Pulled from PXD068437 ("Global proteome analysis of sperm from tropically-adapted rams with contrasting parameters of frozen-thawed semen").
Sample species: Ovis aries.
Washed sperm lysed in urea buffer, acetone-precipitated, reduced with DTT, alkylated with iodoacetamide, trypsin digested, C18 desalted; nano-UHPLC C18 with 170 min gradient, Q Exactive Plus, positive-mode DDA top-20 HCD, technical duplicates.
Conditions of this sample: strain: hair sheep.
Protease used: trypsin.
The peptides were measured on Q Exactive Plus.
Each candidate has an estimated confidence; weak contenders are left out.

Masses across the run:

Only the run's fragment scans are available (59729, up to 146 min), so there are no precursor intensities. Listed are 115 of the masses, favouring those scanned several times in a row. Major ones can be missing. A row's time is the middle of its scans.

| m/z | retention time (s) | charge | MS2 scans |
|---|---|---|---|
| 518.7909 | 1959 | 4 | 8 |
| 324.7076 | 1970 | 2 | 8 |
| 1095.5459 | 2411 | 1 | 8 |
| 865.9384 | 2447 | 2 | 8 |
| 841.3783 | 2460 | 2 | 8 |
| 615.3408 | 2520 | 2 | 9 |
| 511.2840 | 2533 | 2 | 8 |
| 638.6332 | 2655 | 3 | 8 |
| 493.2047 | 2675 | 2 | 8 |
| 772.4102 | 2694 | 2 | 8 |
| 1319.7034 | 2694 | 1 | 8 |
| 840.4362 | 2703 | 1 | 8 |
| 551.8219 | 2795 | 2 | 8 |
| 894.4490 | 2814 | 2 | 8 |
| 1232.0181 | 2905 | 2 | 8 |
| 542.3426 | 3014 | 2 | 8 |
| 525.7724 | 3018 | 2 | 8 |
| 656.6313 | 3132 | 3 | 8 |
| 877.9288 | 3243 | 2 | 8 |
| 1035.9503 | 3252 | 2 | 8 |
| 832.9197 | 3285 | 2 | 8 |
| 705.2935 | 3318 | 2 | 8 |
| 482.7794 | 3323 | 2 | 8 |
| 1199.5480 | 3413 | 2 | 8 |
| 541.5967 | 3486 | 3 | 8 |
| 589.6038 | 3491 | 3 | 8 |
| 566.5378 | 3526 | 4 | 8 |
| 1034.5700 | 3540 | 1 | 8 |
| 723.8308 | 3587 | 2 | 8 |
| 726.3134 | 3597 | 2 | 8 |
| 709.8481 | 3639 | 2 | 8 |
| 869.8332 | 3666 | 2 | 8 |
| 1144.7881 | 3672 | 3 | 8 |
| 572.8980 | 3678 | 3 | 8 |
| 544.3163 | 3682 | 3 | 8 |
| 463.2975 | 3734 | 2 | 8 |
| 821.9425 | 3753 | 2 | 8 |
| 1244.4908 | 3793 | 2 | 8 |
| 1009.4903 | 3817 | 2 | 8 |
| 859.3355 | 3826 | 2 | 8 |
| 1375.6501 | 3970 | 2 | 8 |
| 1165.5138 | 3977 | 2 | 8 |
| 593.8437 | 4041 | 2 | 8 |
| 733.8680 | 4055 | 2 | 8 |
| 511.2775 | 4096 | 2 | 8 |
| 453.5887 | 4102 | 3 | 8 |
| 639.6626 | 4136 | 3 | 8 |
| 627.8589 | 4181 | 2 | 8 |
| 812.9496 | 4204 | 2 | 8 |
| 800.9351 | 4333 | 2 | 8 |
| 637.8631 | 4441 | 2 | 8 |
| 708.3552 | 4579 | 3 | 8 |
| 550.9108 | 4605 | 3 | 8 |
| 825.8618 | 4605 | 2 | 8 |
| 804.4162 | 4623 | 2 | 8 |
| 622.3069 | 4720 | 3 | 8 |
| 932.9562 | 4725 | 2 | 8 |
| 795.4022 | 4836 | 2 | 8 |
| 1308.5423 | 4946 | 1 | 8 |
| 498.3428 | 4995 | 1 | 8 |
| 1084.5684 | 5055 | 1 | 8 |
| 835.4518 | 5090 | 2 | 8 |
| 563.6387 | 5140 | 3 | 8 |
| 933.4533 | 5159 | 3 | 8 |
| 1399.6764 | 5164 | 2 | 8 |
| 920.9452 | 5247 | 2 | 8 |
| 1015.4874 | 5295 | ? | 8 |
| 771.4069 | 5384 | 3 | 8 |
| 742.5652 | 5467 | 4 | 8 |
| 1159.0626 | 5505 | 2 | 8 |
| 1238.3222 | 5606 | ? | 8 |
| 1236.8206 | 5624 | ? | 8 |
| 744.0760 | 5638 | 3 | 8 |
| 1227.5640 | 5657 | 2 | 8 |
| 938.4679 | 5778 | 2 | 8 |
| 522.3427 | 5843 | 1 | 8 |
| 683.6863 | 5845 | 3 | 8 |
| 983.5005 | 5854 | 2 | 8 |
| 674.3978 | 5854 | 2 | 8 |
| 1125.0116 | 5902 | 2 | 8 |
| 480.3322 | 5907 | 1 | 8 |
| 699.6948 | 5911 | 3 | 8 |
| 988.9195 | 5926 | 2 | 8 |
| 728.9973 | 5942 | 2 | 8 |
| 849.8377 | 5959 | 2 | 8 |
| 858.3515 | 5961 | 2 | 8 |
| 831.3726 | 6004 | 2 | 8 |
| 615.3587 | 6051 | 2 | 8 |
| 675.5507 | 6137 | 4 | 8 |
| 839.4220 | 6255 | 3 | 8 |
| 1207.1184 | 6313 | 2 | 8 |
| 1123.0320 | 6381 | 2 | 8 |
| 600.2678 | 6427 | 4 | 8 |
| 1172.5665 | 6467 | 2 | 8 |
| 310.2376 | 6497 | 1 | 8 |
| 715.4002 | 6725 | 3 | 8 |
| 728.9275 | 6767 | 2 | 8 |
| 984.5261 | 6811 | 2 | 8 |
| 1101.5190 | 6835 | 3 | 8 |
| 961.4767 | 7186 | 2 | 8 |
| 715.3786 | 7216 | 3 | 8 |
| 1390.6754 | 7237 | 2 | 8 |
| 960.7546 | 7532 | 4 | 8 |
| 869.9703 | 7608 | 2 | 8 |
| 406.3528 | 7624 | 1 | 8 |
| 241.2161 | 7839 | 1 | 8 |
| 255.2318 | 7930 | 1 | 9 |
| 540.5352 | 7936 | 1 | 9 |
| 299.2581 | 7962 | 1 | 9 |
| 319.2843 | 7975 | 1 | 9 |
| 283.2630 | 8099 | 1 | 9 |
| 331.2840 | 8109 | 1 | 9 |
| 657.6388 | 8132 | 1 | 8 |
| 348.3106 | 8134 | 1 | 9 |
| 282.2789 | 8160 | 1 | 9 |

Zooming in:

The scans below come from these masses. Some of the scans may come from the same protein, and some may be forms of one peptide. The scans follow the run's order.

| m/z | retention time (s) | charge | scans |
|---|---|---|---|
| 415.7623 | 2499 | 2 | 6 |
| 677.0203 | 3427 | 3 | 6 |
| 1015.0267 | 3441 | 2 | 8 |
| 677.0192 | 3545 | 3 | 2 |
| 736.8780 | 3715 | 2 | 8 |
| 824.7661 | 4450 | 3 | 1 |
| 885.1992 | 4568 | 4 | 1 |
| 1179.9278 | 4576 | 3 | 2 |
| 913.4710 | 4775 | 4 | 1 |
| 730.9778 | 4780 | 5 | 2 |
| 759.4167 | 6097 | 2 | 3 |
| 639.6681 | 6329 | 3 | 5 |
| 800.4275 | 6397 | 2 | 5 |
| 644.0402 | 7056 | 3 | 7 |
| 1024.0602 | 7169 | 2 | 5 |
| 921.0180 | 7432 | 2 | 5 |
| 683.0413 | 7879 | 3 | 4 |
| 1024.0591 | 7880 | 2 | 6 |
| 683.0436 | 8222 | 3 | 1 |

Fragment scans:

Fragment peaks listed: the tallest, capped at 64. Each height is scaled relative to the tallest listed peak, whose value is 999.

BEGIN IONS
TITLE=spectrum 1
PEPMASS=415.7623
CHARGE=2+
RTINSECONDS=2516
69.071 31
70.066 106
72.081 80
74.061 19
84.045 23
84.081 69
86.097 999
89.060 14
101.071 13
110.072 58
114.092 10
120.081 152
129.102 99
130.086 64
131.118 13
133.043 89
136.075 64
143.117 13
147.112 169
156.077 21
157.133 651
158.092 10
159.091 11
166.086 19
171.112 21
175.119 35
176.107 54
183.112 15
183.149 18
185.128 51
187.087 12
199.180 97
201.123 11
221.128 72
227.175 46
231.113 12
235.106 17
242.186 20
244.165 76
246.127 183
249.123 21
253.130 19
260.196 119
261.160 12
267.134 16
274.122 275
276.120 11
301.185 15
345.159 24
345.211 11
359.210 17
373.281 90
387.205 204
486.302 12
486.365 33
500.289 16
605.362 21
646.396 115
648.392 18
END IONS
Peak labels: imm. K-NH3 at 84.081; imm. L/I at 86.097; y1-H2O at 129.102; y1-NH3 at 130.086; imm. C(cam) at 133.043; y1 at 147.112; a2 at 157.133; b2 at 185.128; int. IL-CO at 199.180; int. IL at 227.175; y2-H2O at 242.186; int. IC(cam)-CO at 246.127; y2 at 260.196; int. IC(cam) at 274.122; b3 at 345.159; y3 at 373.281; int. IC(cam)I at 387.205; y4 at 486.365; int. IC(cam)IL at 500.289; y5 at 646.396
Call: AIC(cam)ILLK
Estimated confidence: 0.95
Not ruled out: nothing close
Source protein: Lactate dehydrogenase C (LDHC, A0AC11EIN3)

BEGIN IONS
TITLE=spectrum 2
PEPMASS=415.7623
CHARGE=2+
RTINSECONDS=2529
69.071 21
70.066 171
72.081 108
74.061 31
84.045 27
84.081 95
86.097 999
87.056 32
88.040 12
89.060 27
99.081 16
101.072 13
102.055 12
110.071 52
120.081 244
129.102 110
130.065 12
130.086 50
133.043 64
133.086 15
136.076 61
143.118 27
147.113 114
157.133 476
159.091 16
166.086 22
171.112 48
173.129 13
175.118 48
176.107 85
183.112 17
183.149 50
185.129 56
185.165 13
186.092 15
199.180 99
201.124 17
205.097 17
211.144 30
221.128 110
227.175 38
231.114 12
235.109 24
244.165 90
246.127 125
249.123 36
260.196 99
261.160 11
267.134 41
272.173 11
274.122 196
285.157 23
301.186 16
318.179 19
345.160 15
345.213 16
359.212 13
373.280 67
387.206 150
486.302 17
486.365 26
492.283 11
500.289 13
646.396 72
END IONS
Same precursor as scan 1 and at about the same time. Shared peaks include scan 1's b2, b3, y1, y2, y3, y4 and y5.
Peak labels: imm. K-NH3 at 84.081; imm. L/I at 86.097; y1-H2O at 129.102; y1-NH3 at 130.086; imm. C(cam) at 133.043; y1 at 147.113; a2 at 157.133; b2 at 185.129; int. IL-CO at 199.180; int. IL at 227.175; int. IC(cam)-CO at 246.127; y2 at 260.196; int. IC(cam) at 274.122; b3 at 345.160; y3 at 373.280; int. IC(cam)I at 387.206; y4 at 486.365; int. IC(cam)IL at 500.289; y5 at 646.396
Call: AIC(cam)ILLK
Estimated confidence: 0.60
Not ruled out: something else - 0.40
Source protein: Lactate dehydrogenase C (LDHC, A0AC11EIN3), if the peptide is right

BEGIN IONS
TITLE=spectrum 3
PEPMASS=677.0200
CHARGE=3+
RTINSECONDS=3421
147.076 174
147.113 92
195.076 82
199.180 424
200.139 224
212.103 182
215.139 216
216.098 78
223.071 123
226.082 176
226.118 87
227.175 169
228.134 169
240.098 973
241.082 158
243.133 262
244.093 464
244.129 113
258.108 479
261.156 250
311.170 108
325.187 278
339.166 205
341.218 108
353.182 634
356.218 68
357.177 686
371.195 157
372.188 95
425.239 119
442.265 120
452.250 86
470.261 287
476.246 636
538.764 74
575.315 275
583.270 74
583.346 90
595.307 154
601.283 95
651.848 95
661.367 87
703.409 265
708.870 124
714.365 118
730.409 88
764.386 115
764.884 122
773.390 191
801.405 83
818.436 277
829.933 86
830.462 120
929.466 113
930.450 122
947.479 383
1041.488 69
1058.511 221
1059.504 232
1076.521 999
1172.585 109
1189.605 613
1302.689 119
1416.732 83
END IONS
Peak labels: y1 at 147.113; int. LI-CO at 199.180; int. NL-CO at 200.139; int. IE-CO at 215.139; int. SQ at 216.098; int. EN-H2O at 226.082; int. LI at 227.175; int. NL at 228.134; b2-H2O at 240.098; b2-NH3 at 241.082; int. IE at 243.133; int. EN at 244.093; y2-NH3 at 244.129; b2 at 258.108; y2 at 261.156; int. IEN-H2O at 339.166; int. NLI at 341.218; b3-H2O at 353.182; int. LIE at 356.218; int. IEN at 357.177; b3 at 371.195; y3-NH3 at 372.188; int. LIEN at 470.261; y4 at 476.246; y9 2+ at 538.764; y5 at 575.315; y10 2+ at 595.307; y11 2+ at 651.848; y6 at 703.409; y12 2+ at 708.870; y13-H2O 2+ at 764.386; y13-NH3 2+ at 764.884; y13 2+ at 773.390; y7-NH3 at 801.405; y7 at 818.436; y14 2+ at 829.933; y8-H2O at 929.466; y8-NH3 at 930.450; y8 at 947.479; y9-H2O at 1058.511; y9-NH3 at 1059.504; y9 at 1076.521; y10-NH3 at 1172.585; y10 at 1189.605; y11 at 1302.689; y12 at 1416.732
Call: EQLIENLIEEDKVSQNK
Estimated confidence: 0.99
Not ruled out: nothing close
Source protein: Lactate dehydrogenase C (LDHC, A0AC11EIN3)

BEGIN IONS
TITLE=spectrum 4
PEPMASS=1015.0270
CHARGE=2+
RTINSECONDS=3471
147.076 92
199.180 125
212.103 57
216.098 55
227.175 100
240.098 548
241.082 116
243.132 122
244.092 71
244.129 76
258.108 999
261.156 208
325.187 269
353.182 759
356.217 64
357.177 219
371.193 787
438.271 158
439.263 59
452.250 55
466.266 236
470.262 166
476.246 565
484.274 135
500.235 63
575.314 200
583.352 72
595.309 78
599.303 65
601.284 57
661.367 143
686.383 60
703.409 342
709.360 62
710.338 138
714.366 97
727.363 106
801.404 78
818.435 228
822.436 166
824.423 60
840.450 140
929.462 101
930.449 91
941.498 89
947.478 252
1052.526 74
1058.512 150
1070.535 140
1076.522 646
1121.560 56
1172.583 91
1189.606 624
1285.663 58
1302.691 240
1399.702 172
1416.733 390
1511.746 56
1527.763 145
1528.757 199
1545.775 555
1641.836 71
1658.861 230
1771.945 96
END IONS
The same neutral mass as scan 3, at another charge. The peaks in common include that scan's y6, y7, y8, y9, y10, y10 2+, y11 and y12.
Peak labels: int. LI-CO at 199.180; int. SQ at 216.098; int. LI at 227.175; b2-H2O at 240.098; b2-NH3 at 241.082; int. IE at 243.132; int. EN at 244.092; y2-NH3 at 244.129; b2 at 258.108; y2 at 261.156; b3-H2O at 353.182; int. LIE at 356.217; int. IEN at 357.177; b3 at 371.193; b4-H2O at 466.266; int. LIEN at 470.262; y4 at 476.246; b4 at 484.274; y5 at 575.314; y10 2+ at 595.309; y6-NH3 at 686.383; y6 at 703.409; b6-NH3 at 710.338; b6 at 727.363; y7-NH3 at 801.404; y7 at 818.435; b7-H2O at 822.436; b7 at 840.450; y8-H2O at 929.462; y8-NH3 at 930.449; y16-H2O 2+ at 941.498; y8 at 947.478; y9-H2O at 1058.512; y9 at 1076.522; y10-NH3 at 1172.583; y10 at 1189.606; y11-NH3 at 1285.663; y11 at 1302.691; y12-NH3 at 1399.702; y12 at 1416.733; y13-H2O at 1527.763; y13-NH3 at 1528.757; y13 at 1545.775; y14-NH3 at 1641.836; y14 at 1658.861; y15 at 1771.945
Call: EQLIENLIEEDKVSQNK
Estimated confidence: 0.99
Not ruled out: nothing close
Source protein: Lactate dehydrogenase C (LDHC, A0AC11EIN3)

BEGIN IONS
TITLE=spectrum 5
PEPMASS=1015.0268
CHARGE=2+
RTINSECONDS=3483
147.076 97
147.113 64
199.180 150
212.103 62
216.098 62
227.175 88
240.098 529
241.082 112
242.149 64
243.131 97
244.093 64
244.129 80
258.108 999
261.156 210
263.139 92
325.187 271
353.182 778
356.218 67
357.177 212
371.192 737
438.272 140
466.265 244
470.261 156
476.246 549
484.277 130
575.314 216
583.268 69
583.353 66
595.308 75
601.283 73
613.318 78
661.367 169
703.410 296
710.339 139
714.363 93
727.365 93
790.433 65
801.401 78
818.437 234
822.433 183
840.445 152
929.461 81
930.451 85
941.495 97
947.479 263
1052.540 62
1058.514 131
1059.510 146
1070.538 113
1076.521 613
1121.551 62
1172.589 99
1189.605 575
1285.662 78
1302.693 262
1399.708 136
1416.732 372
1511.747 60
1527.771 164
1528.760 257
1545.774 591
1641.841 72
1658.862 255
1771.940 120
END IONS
The same precursor as scan 4 and at about the same time. Shared peaks include scan 4's y9, y10, y10 2+, y11, y12, y13, y14 and y15.
Peak labels: y1 at 147.113; int. LI-CO at 199.180; int. SQ at 216.098; int. LI at 227.175; b2-H2O at 240.098; b2-NH3 at 241.082; int. QL at 242.149; int. EN at 244.093; y2-NH3 at 244.129; b2 at 258.108; y2 at 261.156; b3-H2O at 353.182; int. LIE at 356.218; int. IEN at 357.177; b3 at 371.192; b4-H2O at 466.265; int. LIEN at 470.261; y4 at 476.246; b4 at 484.277; y5 at 575.314; y10 2+ at 595.308; b5 at 613.318; y6 at 703.410; b6-NH3 at 710.339; b6 at 727.365; y7 at 818.437; b7-H2O at 822.433; b7 at 840.445; y8-H2O at 929.461; y8-NH3 at 930.451; y16-H2O 2+ at 941.495; y8 at 947.479; y9-H2O at 1058.514; y9-H2O M+1 at 1059.510; y9 at 1076.521; y10-NH3 at 1172.589; y10 at 1189.605; y11-NH3 at 1285.662; y11 at 1302.693; y12-NH3 at 1399.708; y12 at 1416.732; y13-H2O at 1527.771; y13-NH3 at 1528.760; y13 at 1545.774; y14-NH3 at 1641.841; y14 at 1658.862; y15 at 1771.940
Call: EQLIENLIEEDKVSQNK
Estimated confidence: 0.99
Not ruled out: nothing close
Source protein: Lactate dehydrogenase C (LDHC, A0AC11EIN3)

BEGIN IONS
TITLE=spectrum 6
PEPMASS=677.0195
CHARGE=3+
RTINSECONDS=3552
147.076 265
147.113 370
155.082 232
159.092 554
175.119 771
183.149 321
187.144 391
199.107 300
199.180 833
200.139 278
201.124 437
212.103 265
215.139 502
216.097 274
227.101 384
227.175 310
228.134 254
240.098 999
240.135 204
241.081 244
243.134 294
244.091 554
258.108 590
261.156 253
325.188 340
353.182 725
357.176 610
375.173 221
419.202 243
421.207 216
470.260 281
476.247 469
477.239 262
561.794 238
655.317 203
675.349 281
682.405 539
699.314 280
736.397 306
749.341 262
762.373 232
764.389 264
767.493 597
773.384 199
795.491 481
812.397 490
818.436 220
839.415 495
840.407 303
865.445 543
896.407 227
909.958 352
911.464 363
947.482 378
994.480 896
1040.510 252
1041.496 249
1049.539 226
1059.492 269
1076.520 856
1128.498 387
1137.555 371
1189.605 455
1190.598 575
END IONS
Same precursor as scan 3, but 2 min later. Recurring here: scan 3's y1, y2, y4, y7, y8, y9, y10 and y13 2+.
Peak labels: y1 at 147.113; b2-H2O at 240.098; b2-NH3 at 241.081; b2 at 258.108; y2 at 261.156; b3-H2O at 353.182; int. IEN at 357.176; int. LIEN at 470.260; y4 at 476.247; y13-H2O 2+ at 764.389; y13 2+ at 773.384; y7 at 818.436; y8 at 947.482; y9-NH3 at 1059.492; y9 at 1076.520; y10 at 1189.605; y10 M+1 at 1190.598
Call: EQLIENLIEEDKVSQNK
Estimated confidence: 0.99
Not ruled out: nothing close
Source protein: Lactate dehydrogenase C (LDHC, A0AC11EIN3)

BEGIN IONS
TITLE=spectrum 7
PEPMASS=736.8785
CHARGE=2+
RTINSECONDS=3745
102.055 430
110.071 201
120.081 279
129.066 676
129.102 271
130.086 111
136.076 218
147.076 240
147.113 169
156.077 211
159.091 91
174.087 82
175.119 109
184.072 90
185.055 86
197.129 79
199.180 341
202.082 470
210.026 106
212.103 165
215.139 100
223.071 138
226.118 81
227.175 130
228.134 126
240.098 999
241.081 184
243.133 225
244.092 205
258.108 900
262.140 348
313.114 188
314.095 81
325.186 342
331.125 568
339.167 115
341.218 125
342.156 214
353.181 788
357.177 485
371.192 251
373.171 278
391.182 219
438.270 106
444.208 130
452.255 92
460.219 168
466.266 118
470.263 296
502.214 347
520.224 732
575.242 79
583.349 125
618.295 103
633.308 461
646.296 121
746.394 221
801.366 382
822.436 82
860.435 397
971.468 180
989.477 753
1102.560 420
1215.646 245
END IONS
Compared with scan 6, this peptide measures about 556.29 Da lighter. Shared peaks include that scan's b2 and y1. Moved by the same mass: that scan's y7 to 262.140 (y2 here), y8 to 391.182 (y3 here), y9 to 520.224 (y4 here), y10 to 633.308 (y5 here).
Peak labels: a1 at 102.055; y1-H2O at 129.102; y1-NH3 at 130.086; y1 at 147.113; int. LI-CO at 199.180; int. IE-CO at 215.139; int. LI at 227.175; int. NL at 228.134; b2-H2O at 240.098; b2-NH3 at 241.081; int. IE at 243.133; int. EN at 244.092; b2 at 258.108; y2 at 262.140; int. IEN-H2O at 339.167; int. NLI at 341.218; b3-H2O at 353.181; int. IEN at 357.177; b3 at 371.192; y3-H2O at 373.171; y3 at 391.182; b4-H2O at 466.266; int. LIEN at 470.263; y4-H2O at 502.214; y4 at 520.224; y5 at 633.308; y6 at 746.394; b7-H2O at 822.436; y7 at 860.435; y8-H2O at 971.468; y8 at 989.477; y9 at 1102.560; y10 at 1215.646
Call: EQLIENLIEEDK
Estimated confidence: 0.99
Not ruled out: nothing close
Source protein: Lactate dehydrogenase C (LDHC, A0AC11EIN3)

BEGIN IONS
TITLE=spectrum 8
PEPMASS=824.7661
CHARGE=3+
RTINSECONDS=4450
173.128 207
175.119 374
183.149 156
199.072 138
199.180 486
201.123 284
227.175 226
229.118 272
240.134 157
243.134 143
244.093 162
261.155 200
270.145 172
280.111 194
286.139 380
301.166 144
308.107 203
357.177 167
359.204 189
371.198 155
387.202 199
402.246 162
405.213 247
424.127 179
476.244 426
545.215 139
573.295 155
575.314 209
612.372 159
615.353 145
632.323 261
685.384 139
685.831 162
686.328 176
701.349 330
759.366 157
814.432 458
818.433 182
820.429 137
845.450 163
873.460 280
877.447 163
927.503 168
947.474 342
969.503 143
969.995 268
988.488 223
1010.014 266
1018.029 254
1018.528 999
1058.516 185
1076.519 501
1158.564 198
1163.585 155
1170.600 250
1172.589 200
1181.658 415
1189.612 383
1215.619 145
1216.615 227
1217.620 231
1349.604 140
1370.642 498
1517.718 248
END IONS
Compared with scan 4, the neutral mass is about 443.24 Da heavier. Recurring here: scan 4's y2, y4, y5, y7, y8, y9 and y10. Moved by the same mass: that scan's b2 to 701.349 (b6 here), b3 to 814.432 (b7 here), b4 to 927.503 (b8 here), b6 to 1170.600 (b10 here).
Peak labels: b2-H2O at 199.072; y2 at 261.155; int. IEN at 357.177; y4 at 476.244; b5 at 573.295; y5 at 575.314; b6 at 701.349; b7 at 814.432; y7 at 818.433; b8 at 927.503; y8 at 947.474; y9-H2O at 1058.516; y9 at 1076.519; b20 2+ at 1163.585; b10 at 1170.600; y10-NH3 at 1172.589; y10 at 1189.612
Call: (ac)-SSVKEQLIENLIEEDKVSQNK
Estimated confidence: 0.99
Not ruled out: nothing close
Source protein: Lactate dehydrogenase C (LDHC, A0AC11EIN3)
Likely interfering peptide: LIAQAC(cam)VSIFPDSGHFNVDNIR (3+), giving y1 at 175.119; b2 at 227.175; y3 at 402.246; y7 at 877.447; y10 at 1158.564; y12 at 1370.642; y13 at 1517.718

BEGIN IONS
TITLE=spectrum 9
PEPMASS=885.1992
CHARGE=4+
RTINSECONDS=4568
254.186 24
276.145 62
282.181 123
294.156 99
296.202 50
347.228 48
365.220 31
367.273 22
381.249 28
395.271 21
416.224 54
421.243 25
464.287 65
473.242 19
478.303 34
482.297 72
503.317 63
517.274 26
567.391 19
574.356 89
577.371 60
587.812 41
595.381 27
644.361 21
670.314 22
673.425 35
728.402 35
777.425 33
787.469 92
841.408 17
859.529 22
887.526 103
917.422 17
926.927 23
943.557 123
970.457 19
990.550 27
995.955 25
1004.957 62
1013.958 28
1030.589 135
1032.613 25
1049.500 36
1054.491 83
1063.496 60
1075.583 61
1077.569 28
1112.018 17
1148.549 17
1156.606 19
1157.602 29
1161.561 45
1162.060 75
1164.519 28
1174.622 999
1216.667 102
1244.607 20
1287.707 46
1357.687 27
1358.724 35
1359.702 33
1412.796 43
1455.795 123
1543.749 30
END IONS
Peak labels: b3-H2O at 276.145; b3 at 294.156; y3 at 347.228; y5 at 503.317; y6 at 574.356; y7 at 673.425; y8 at 787.469; b17 2+ at 926.927; y10 at 943.557; b18 2+ at 970.457; b19-H2O 2+ at 1004.957; b19 2+ at 1013.958; y11 at 1030.589; b20-H2O 2+ at 1054.491; b20 2+ at 1063.496; b21 2+ at 1112.018; b22 2+ at 1161.561; b22 2+ M+1 at 1162.060; y12 at 1216.667; b11 at 1244.607; b12 at 1357.687; y14 at 1412.796; b14 at 1543.749
Call: GVHPLSC(cam)HGWILGEHGDSSVPVWSGVNVAGVSLK
Estimated confidence: 0.99
Not ruled out: nothing close
Source protein: a variant or close relative of Lactate dehydrogenase C (LDHC, A0AC11EIN3)

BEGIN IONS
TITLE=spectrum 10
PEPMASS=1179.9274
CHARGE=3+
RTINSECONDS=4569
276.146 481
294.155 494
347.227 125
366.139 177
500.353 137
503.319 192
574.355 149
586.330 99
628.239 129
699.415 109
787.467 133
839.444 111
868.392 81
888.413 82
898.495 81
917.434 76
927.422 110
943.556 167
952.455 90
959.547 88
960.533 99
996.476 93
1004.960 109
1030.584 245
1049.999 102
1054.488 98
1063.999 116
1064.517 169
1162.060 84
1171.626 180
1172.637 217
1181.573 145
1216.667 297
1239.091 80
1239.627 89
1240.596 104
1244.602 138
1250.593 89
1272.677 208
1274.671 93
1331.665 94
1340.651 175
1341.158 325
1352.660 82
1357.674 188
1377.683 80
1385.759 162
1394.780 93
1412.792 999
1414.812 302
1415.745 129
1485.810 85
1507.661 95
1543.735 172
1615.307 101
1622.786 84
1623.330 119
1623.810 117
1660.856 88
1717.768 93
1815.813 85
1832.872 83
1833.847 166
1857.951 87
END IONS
Same neutral mass as scan 9, at another charge and at about the same time. Recurring here: that scan's y3, y5, y6, y8, y10, y11, y12 and y14.
Peak labels: b3-H2O at 276.146; b3 at 294.155; y3 at 347.227; y5 at 503.319; y6 at 574.355; y8 at 787.467; b8 at 888.413; b9-H2O at 927.422; y10 at 943.556; b19-H2O 2+ at 1004.960; y11 at 1030.584; b20-H2O 2+ at 1054.488; y12 at 1216.667; b11 at 1244.602; b12 at 1357.674; y14-H2O at 1394.780; y14 at 1412.792; b14 at 1543.735; y31 2+ at 1622.786; y19 at 1857.951
Call: GVHPLSC(cam)HGWILGEHGDSSVPVWSGVNVAGVSLK
Estimated confidence: 0.90
Not ruled out: nothing close
Source protein: a variant or close relative of Lactate dehydrogenase C (LDHC, A0AC11EIN3)

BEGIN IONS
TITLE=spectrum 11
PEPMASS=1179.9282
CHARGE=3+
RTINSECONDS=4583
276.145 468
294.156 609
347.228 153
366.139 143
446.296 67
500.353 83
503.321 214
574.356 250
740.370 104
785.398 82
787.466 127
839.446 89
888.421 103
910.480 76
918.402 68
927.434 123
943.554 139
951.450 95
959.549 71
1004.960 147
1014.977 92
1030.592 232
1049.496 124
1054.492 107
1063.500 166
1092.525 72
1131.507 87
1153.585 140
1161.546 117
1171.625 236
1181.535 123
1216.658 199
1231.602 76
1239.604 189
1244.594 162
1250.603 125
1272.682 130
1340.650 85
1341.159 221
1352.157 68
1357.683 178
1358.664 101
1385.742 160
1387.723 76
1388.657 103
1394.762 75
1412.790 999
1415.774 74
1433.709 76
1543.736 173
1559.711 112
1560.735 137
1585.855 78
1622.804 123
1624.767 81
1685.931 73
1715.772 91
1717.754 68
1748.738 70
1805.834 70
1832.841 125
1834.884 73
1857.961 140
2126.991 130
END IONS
The same precursor as scan 10 and at about the same time. Recurring here: scan 10's y6, y8, y10, y11, y12, y14, y19 and y31 2+.
Peak labels: b3-H2O at 276.145; b3 at 294.156; y3 at 347.228; y4 at 446.296; y5 at 503.321; y6 at 574.356; y8 at 787.466; b8 at 888.421; b9-H2O at 927.434; y10 at 943.554; b19-H2O 2+ at 1004.960; y11 at 1030.592; b20-H2O 2+ at 1054.492; b20 2+ at 1063.500; b10 at 1131.507; b22 2+ at 1161.546; y12 at 1216.658; b11 at 1244.594; b12 at 1357.683; y14-H2O at 1394.762; y14 at 1412.790; b14 at 1543.736; y31 2+ at 1622.804; y17 at 1685.931; y19 at 1857.961
Call: GVHPLSC(cam)HGWILGEHGDSSVPVWSGVNVAGVSLK
Estimated confidence: 0.99
Not ruled out: nothing close
Source protein: a variant or close relative of Lactate dehydrogenase C (LDHC, A0AC11EIN3)

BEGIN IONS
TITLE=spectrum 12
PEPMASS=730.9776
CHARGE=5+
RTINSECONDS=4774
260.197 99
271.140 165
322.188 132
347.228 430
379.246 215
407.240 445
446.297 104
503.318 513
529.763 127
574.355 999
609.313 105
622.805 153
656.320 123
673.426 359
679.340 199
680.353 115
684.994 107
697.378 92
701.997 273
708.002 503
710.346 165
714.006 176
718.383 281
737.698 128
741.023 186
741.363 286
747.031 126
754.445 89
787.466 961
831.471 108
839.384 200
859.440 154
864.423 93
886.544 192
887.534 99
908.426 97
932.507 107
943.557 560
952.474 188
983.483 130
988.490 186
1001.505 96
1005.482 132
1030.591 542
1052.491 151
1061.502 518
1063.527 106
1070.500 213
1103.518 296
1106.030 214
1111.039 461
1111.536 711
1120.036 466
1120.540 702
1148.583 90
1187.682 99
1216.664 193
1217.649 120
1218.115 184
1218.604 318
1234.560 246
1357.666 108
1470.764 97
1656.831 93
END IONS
Compared with scan 9, this peptide measures about 113.08 Da heavier. Recurring here: that scan's y3, y5, y6, y7, y8, y10, y11 and y12. Shifted by that mass, divided by the ion's charge: that scan's b3 to 407.240 (b4 here), b11 to 1357.666 (b12 here), b12 to 1470.764 (b13 here), b14 to 1656.831 (b15 here), b17 2+ to 983.483 (b18 2+ here).
Peak labels: y2 at 260.197; int. GVN at 271.140; y3 at 347.228; a4 at 379.246; b4 at 407.240; y4 at 446.297; y5 at 503.318; b10 2+ at 529.763; y6 at 574.355; b11 2+ at 622.805; y7 at 673.426; b12 2+ at 679.340; b19 3+ at 684.994; b20 3+ at 714.006; b21 3+ at 747.031; y8 at 787.466; y9 at 886.544; y10 at 943.557; b18 2+ at 983.483; b9 at 1001.505; y11 at 1030.591; b20-H2O 2+ at 1061.502; b20 2+ at 1070.500; b21-H2O 2+ at 1111.039; b21-H2O 2+ M+1 at 1111.536; b21 2+ at 1120.036; b21 2+ M+1 at 1120.540; y12 at 1216.664; b23 2+ at 1218.115; b12 at 1357.666; b13 at 1470.764; b15 at 1656.831
Call: LGVHPLSC(cam)HGWILGEHGDSSVPVWSGVNVAGVSLK
Estimated confidence: 0.99
Not ruled out: nothing close
Source protein: a variant or close relative of Lactate dehydrogenase C (LDHC, A0AC11EIN3)

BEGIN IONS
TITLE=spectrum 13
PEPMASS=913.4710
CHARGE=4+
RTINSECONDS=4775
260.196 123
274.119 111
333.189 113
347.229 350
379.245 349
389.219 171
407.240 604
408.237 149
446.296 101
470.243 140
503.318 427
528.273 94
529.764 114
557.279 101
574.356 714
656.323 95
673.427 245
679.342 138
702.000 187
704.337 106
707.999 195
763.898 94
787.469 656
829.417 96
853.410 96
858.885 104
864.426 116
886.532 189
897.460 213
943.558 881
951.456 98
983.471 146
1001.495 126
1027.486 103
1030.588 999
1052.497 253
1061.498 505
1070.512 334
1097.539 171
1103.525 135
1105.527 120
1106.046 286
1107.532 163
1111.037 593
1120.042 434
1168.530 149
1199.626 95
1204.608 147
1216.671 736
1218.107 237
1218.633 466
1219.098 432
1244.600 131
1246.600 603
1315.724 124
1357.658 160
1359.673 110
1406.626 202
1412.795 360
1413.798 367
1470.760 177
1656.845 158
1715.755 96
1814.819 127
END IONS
Same neutral mass as scan 12, in a different charge state and at about the same time. The peaks in common include scan 12's y5, y6, y7, y8, y9, y10, y11 and y12.
Peak labels: y2 at 260.196; int. WS at 274.119; y3 at 347.229; a4 at 379.245; b4 at 407.240; y4 at 446.296; int. PVWS at 470.243; y5 at 503.318; b10 2+ at 529.764; y6 at 574.356; y7 at 673.427; b12 2+ at 679.342; y8 at 787.469; b8 at 864.426; y9 at 886.532; b16 2+ at 897.460; y10 at 943.558; b18 2+ at 983.471; b9 at 1001.495; y11 at 1030.588; b20-H2O 2+ at 1061.498; b20 2+ at 1070.512; b21-H2O 2+ at 1111.037; b21 2+ at 1120.042; y12-NH3 at 1199.626; y12 at 1216.671; b23 2+ at 1218.107; b11 at 1244.600; y13 at 1315.724; b12 at 1357.658; y14 at 1412.795; y14 M+1 at 1413.798; b13 at 1470.760; b15 at 1656.845
Call: LGVHPLSC(cam)HGWILGEHGDSSVPVWSGVNVAGVSLK
Estimated confidence: 0.99
Not ruled out: nothing close
Source protein: a variant or close relative of Lactate dehydrogenase C (LDHC, A0AC11EIN3)

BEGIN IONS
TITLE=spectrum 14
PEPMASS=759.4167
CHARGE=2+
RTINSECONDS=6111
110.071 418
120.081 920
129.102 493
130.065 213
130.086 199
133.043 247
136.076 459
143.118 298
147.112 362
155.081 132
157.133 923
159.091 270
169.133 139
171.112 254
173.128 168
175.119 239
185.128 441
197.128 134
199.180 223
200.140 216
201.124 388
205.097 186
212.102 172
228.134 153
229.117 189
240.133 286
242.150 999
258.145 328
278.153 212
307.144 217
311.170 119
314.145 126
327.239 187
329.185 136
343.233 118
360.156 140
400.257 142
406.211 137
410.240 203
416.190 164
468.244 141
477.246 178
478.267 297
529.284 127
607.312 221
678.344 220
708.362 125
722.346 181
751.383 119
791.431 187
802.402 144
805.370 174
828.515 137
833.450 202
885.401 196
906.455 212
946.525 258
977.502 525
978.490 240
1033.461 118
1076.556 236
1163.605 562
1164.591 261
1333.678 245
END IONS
Peak labels: y1-H2O at 129.102; y1-NH3 at 130.086; y1 at 147.112; a2 at 157.133; b2 at 185.128; int. GLS-H2O at 240.133; b3 at 242.150; int. GLS at 258.145; y2 at 278.153; y4 at 478.267; y5 at 607.312; y6 at 678.344; y7 at 791.431; y8 at 906.455; y9 at 977.502; y10 at 1076.556; y11 at 1163.605; y13 at 1333.678
Call: AIGLSVADLAESIMK
Estimated confidence: 0.99
Not ruled out: nothing close
Source protein: a variant or close relative of Lactate dehydrogenase C (LDHC, A0AC11EIN3)

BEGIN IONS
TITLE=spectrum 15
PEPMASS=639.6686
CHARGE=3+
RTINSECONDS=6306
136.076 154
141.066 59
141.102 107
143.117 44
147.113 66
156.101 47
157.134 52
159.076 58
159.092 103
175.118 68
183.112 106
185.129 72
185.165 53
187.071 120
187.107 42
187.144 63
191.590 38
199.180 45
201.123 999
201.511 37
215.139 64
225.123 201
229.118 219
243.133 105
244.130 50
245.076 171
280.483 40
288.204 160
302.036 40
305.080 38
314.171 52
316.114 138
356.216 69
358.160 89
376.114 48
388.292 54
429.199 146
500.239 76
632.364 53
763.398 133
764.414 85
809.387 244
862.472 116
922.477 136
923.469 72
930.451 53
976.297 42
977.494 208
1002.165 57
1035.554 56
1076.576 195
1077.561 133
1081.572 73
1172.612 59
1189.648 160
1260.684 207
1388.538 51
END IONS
Peak labels: y1 at 147.113; int. LA-CO at 157.134; int. AD-CO at 159.076; int. LA at 185.129; int. AD at 187.071; a2 at 201.123; int. EI-CO at 215.139; int. EI-H2O at 225.123; b2 at 229.118; int. EI at 243.133; int. DK at 244.130; int. DE at 245.076; int. EIA at 314.171; int. ADE at 316.114; int. DEI at 358.160; int. MED at 376.114; y3 at 388.292; int. LADE at 429.199; y5 at 632.364; y6 at 763.398; y7 at 862.472; b9-H2O at 922.477; y8 at 977.494; y9 at 1076.576; y10-NH3 at 1172.612; y10 at 1189.648; y11 at 1260.684
Call: DLADEIALVDVMEDKLK
Estimated confidence: 0.99
Not ruled out: nothing close
Source protein: a variant or close relative of Lactate dehydrogenase C (LDHC, A0AC11EIN3)

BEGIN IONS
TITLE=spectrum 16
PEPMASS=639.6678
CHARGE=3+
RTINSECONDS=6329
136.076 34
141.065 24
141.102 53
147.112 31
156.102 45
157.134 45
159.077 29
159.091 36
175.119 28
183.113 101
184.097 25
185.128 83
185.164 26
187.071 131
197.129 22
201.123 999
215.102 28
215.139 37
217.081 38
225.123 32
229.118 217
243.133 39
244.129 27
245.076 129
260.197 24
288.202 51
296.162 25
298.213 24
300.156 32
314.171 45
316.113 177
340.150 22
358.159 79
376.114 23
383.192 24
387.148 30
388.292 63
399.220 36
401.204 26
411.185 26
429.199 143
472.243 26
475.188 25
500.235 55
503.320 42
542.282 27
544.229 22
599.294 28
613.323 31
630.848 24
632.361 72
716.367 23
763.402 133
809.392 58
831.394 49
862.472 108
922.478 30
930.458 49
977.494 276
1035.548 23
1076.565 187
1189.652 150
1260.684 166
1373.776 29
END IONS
Same precursor as scan 15 and at about the same time. Recurring here: scan 15's y3, y5, y6, y7, y8, y9, y10 and y11.
Peak labels: y1 at 147.112; int. LA-CO at 157.134; int. AD-CO at 159.077; int. LA at 185.128; int. AD at 187.071; a2 at 201.123; int. VD at 215.102; int. EI-CO at 215.139; int. DE-CO at 217.081; int. EI-H2O at 225.123; b2 at 229.118; int. EI at 243.133; int. DK at 244.129; int. DE at 245.076; y2 at 260.197; int. EIA-H2O at 296.162; int. IAL at 298.213; b3 at 300.156; int. EIA at 314.171; int. ADE at 316.113; int. DEI-H2O at 340.150; int. DEI at 358.159; y3 at 388.292; int. LADE at 429.199; int. DVME at 475.188; y4 at 503.320; b5 at 544.229; y11 2+ at 630.848; y5 at 632.361; y6 at 763.402; y7 at 862.472; y8 at 977.494; y9 at 1076.565; y10 at 1189.652; y11 at 1260.684; y12 at 1373.776
Call: DLADEIALVDVMEDKLK
Estimated confidence: 0.99
Not ruled out: nothing close
Source protein: a variant or close relative of Lactate dehydrogenase C (LDHC, A0AC11EIN3)

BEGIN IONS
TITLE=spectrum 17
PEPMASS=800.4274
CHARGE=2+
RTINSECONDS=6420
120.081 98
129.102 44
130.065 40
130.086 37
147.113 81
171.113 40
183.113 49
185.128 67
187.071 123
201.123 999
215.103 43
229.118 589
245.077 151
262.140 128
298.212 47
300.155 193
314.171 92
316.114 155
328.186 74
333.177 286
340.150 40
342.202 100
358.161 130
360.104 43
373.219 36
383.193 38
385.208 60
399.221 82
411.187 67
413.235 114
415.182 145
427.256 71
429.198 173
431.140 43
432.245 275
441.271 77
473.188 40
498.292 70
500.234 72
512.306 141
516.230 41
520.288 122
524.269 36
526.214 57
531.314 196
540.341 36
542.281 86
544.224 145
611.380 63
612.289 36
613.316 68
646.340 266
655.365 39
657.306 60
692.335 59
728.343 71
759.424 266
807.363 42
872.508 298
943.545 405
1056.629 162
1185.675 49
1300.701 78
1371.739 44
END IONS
Peak labels: y1-H2O at 129.102; y1-NH3 at 130.086; y1 at 147.113; int. VA at 171.113; int. LA at 185.128; int. AD at 187.071; a2 at 201.123; int. DV at 215.103; b2 at 229.118; int. DE at 245.077; y2 at 262.140; int. LAL at 298.212; b3 at 300.155; int. ELA at 314.171; int. ADE at 316.114; int. IDV at 328.186; y3 at 333.177; int. DEL-H2O at 340.150; int. LID at 342.202; int. DEL at 358.161; int. DVVA at 385.208; b4 at 415.182; int. ELAL at 427.256; int. LADE at 429.198; y4 at 432.245; int. LIDV at 441.271; a5 at 516.230; b5-H2O at 526.214; y5 at 531.314; b5 at 544.224; y6 at 646.340; b6 at 657.306; b7 at 728.343; y7 at 759.424; y8 at 872.508; y9 at 943.545; y10 at 1056.629; y11 at 1185.675; y12 at 1300.701; y13 at 1371.739
Call: DLADELALIDVVADK
Estimated confidence: 0.99
Not ruled out: nothing close
Source protein: Lactate dehydrogenase C (LDHC, A0AC11EIN3)

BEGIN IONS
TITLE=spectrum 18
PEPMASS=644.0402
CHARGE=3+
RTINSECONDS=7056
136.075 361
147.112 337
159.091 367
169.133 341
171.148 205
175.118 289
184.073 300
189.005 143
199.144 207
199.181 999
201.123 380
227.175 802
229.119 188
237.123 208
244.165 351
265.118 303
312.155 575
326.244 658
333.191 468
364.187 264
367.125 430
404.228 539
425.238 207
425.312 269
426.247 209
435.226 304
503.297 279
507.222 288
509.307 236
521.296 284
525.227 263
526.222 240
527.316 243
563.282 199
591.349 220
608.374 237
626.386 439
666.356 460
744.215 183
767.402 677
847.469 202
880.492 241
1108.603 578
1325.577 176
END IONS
Peak labels: imm. Y at 136.075; y1 at 147.112; imm. W at 159.091; int. VV-CO at 171.148; int. VV at 199.144; a2 at 199.181; int. DI-CO at 201.123; b2 at 227.175; int. DI at 229.119; int. TY-CO at 237.123; int. TY at 265.118; int. PVD at 312.155; b3 at 326.244; y2 at 333.191; int. TYV at 364.187; y3 at 404.228; int. PVDI at 425.238; b4 at 425.312; int. TYVA at 435.226; y4 at 503.297; b6-H2O at 608.374; b6 at 626.386; y5 at 666.356; y6 at 767.402; y7 at 880.492; y9 at 1108.603
Call: LLVVSNPVDILTYVAWK
Estimated confidence: 0.50
Not ruled out: LIVVSNPVDILTYVAWK - 0.50
Source protein: a variant or close relative of Lactate dehydrogenase C (LDHC, A0AC11EIN3)

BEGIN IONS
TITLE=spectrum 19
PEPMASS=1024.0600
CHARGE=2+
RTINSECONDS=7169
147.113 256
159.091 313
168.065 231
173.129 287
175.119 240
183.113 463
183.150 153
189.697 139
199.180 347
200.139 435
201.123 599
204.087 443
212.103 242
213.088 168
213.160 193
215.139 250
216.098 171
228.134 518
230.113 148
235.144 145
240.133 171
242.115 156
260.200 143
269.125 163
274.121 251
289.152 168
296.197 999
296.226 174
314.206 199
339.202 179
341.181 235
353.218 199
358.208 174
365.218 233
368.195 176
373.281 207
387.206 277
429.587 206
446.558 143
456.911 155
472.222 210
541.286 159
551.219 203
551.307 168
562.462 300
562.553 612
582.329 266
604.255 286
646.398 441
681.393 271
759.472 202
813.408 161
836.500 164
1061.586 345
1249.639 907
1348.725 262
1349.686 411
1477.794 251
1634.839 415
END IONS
Relative to scan 1, the neutral mass is about 1216.60 Da heavier. Shared peaks include scan 1's y1, y2, y3 and y5.
Peak labels: y1 at 147.113; a2 at 173.129; b2-H2O at 183.113; b2 at 201.123; int. TGA-H2O at 212.103; int. GTG at 216.098; int. GAV at 228.134; int. TGA at 230.113; y2 at 260.200; b3-H2O at 296.197; b3 at 314.206; y3 at 373.281; int. IC(cam)I at 387.206; y5 at 646.398; b8-H2O at 681.393; y6 at 759.472; y9 at 1061.586; y11 at 1249.639; y12 at 1348.725; y16 at 1634.839
Call: VTIVGTGAVGMAC(cam)AIC(cam)ILLK
Estimated confidence: 0.99
Not ruled out: nothing close
Source protein: Lactate dehydrogenase C (LDHC, A0AC11EIN3)

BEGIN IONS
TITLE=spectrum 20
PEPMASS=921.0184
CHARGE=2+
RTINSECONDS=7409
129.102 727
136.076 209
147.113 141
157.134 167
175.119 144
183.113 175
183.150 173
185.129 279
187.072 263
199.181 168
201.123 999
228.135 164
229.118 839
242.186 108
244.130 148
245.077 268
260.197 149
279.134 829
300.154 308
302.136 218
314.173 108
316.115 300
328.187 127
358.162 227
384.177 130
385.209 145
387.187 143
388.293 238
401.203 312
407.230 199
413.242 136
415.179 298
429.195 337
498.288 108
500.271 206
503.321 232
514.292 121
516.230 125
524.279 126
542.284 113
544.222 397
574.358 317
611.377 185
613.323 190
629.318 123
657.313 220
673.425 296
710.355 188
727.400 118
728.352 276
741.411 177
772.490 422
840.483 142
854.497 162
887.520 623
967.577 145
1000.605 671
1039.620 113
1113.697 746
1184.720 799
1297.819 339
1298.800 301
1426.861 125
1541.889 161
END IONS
Compared with scan 17, this peptide measures about 241.18 Da heavier. The peaks in common include scan 17's b2, b3, b4, b5, b6, b7 and y1. Shifted by that mass: scan 17's y2 to 503.321 (y4 here), y3 to 574.358 (y5 here), y4 to 673.425 (y6 here), y5 to 772.490 (y7 here), y6 to 887.520 (y8 here).
Peak labels: y1-H2O at 129.102; y1 at 147.113; int. LA-CO at 157.134; int. LA at 185.129; int. AD at 187.072; a2 at 201.123; b2 at 229.118; y2-H2O at 242.186; int. DK at 244.130; int. DE at 245.077; y2 at 260.197; b3 at 300.154; int. ELA at 314.173; int. ADE at 316.115; int. IDV at 328.187; int. DEL at 358.162; int. DVVA at 385.209; a4 at 387.187; y3 at 388.293; int. ALID at 413.242; b4 at 415.179; y4 at 503.321; a5 at 516.230; b5 at 544.222; y5 at 574.358; a6 at 629.318; b6 at 657.313; y6 at 673.425; b7 at 728.352; y7 at 772.490; y16-H2O 2+ at 854.497; y8 at 887.520; y9 at 1000.605; y10 at 1113.697; y11 at 1184.720; y12 at 1297.819; y13 at 1426.861; y14 at 1541.889
Call: DLADELALIDVVADKLK
Estimated confidence: 0.99
Not ruled out: nothing close
Source protein: Lactate dehydrogenase C (LDHC, A0AC11EIN3)

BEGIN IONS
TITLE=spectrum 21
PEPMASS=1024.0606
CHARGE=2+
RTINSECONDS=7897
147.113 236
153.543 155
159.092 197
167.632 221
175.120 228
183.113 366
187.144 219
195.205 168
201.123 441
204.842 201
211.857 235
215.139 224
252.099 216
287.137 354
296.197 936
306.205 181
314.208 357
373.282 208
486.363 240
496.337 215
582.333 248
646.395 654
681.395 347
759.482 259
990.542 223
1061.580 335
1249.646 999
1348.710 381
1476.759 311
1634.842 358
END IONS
Same precursor as scan 19, but 12 min later. Shared peaks include scan 19's y1, y3, y5, y6, y9, y11, y12 and y16.
Peak labels: y1 at 147.113; b2-H2O at 183.113; int. TI-CO at 187.144; b2 at 201.123; int. TI at 215.139; int. GTGA at 287.137; b3-H2O at 296.197; b3 at 314.208; y3 at 373.282; y4 at 486.363; y5 at 646.395; b8-H2O at 681.395; y6 at 759.482; y8 at 990.542; y9 at 1061.580; y11 at 1249.646; y12 at 1348.710; y14 at 1476.759; y16 at 1634.842
Call: VTIVGTGAVGMAC(cam)AIC(cam)ILLK
Estimated confidence: 0.99
Not ruled out: nothing close
Source protein: Lactate dehydrogenase C (LDHC, A0AC11EIN3)

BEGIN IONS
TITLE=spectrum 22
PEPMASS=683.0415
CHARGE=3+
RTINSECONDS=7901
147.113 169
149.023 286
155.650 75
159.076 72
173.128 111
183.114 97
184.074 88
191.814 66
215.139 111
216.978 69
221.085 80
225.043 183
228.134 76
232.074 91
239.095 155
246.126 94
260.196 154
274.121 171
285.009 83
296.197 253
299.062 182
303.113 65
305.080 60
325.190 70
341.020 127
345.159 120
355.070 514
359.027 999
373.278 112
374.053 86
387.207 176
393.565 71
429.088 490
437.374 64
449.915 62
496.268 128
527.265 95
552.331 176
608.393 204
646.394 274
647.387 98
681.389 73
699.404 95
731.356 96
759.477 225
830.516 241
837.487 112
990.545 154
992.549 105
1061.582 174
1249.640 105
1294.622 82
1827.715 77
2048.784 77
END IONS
Same neutral mass as scan 19, in a different charge state, but 12 min later. Recurring here: scan 19's y1, y2, y3, y5, y6, y9 and y11.
Peak labels: y1 at 147.113; a2 at 173.128; b2-H2O at 183.114; int. GAV at 228.134; y2 at 260.196; b3-H2O at 296.197; int. AC(cam)A at 303.113; int. C(cam)AI at 345.159; y3 at 373.278; int. IC(cam)I at 387.207; y5 at 646.394; b8-H2O at 681.389; b8 at 699.404; y6 at 759.477; y7 at 830.516; b10-H2O at 837.487; y8 at 990.545; y9 at 1061.582; y11 at 1249.640
Call: VTIVGTGAVGMAC(cam)AIC(cam)ILLK
Estimated confidence: 0.99
Not ruled out: nothing close
Source protein: Lactate dehydrogenase C (LDHC, A0AC11EIN3)

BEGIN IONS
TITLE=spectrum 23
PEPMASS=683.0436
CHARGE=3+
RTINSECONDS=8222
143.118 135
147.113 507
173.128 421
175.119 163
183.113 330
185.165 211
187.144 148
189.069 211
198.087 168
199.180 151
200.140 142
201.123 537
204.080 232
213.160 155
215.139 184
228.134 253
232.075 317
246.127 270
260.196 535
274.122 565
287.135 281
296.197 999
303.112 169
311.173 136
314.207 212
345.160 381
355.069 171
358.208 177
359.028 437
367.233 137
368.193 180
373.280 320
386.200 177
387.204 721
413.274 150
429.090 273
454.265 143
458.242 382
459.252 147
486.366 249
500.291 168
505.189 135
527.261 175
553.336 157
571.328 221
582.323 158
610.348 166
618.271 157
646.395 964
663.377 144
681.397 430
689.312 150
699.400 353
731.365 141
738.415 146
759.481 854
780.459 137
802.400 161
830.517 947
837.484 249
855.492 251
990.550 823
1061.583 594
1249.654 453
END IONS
Same neutral mass as scan 21, at another charge, but 5 min later. Shared peaks include that scan's y1, y3, y4, y5, y6, y8, y9 and y11.
Peak labels: y1 at 147.113; a2 at 173.128; b2-H2O at 183.113; int. IV-CO at 185.165; y3 2+ at 187.144; int. GM at 189.069; b2 at 201.123; int. AC(cam)-CO at 204.080; int. IV at 213.160; int. TI at 215.139; int. GAV at 228.134; int. AC(cam) at 232.075; int. IC(cam)-CO at 246.127; y2 at 260.196; int. IC(cam) at 274.122; int. GTGA at 287.135; b3-H2O at 296.197; int. AC(cam)A at 303.112; b3 at 314.207; int. C(cam)AI at 345.160; y3 at 373.280; int. IC(cam)I at 387.204; b4 at 413.274; int. AIC(cam)I at 458.242; y4 at 486.366; int. IC(cam)IL at 500.291; int. C(cam)AIC(cam) at 505.189; b6-H2O at 553.336; b7-H2O at 610.348; y5 at 646.395; b8-H2O at 681.397; b8 at 699.400; y6 at 759.481; b9-H2O at 780.459; y7 at 830.517; b10-H2O at 837.484; b10 at 855.492; y8 at 990.550; y9 at 1061.583; y11 at 1249.654
Call: VTIVGTGAVGMAC(cam)AIC(cam)ILLK
Estimated confidence: 0.99
Not ruled out: nothing close
Source protein: Lactate dehydrogenase C (LDHC, A0AC11EIN3)

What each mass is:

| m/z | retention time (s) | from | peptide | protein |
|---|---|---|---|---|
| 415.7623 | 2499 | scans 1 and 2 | AIC(cam)ILLK | LDHC |
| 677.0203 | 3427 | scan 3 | EQLIENLIEEDKVSQNK | LDHC |
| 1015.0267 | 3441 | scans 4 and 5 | EQLIENLIEEDKVSQNK | LDHC |
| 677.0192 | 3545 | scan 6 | EQLIENLIEEDKVSQNK | LDHC |
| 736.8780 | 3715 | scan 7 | EQLIENLIEEDK | LDHC |
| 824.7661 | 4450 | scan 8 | (ac)-SSVKEQLIENLIEEDKVSQNK | LDHC |
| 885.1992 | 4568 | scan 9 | GVHPLSC(cam)HGWILGEHGDSSVPVWSGVNVAGVSLK | a variant or close relative of LDHC |
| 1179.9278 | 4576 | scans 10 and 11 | GVHPLSC(cam)HGWILGEHGDSSVPVWSGVNVAGVSLK | a variant or close relative of LDHC |
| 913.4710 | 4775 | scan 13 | LGVHPLSC(cam)HGWILGEHGDSSVPVWSGVNVAGVSLK | a variant or close relative of LDHC |
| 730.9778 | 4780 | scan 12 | LGVHPLSC(cam)HGWILGEHGDSSVPVWSGVNVAGVSLK | a variant or close relative of LDHC |
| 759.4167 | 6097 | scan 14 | AIGLSVADLAESIMK | a variant or close relative of LDHC |
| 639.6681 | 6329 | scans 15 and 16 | DLADEIALVDVMEDKLK | a variant or close relative of LDHC |
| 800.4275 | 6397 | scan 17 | DLADELALIDVVADK | LDHC |
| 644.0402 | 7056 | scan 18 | LLVVSNPVDILTYVAWK (I or L uncertain) | a variant or close relative of LDHC |
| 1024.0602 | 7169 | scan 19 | VTIVGTGAVGMAC(cam)AIC(cam)ILLK | LDHC |
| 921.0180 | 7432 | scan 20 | DLADELALIDVVADKLK | LDHC |
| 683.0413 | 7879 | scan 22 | VTIVGTGAVGMAC(cam)AIC(cam)ILLK | LDHC |
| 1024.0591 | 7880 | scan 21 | VTIVGTGAVGMAC(cam)AIC(cam)ILLK | LDHC |
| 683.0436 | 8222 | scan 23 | VTIVGTGAVGMAC(cam)AIC(cam)ILLK | LDHC |

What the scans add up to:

- Scans 1, 3, 4, 5, 6, 7, 8, 9, 10, 11, 12, 13, 14, 15, 16, 17, 18, 19, 20, 21, 22 and 23: 12 peptides of Lactate dehydrogenase C (LDHC, A0AC11EIN3) or of its close relatives. Scan 2 may belong here too.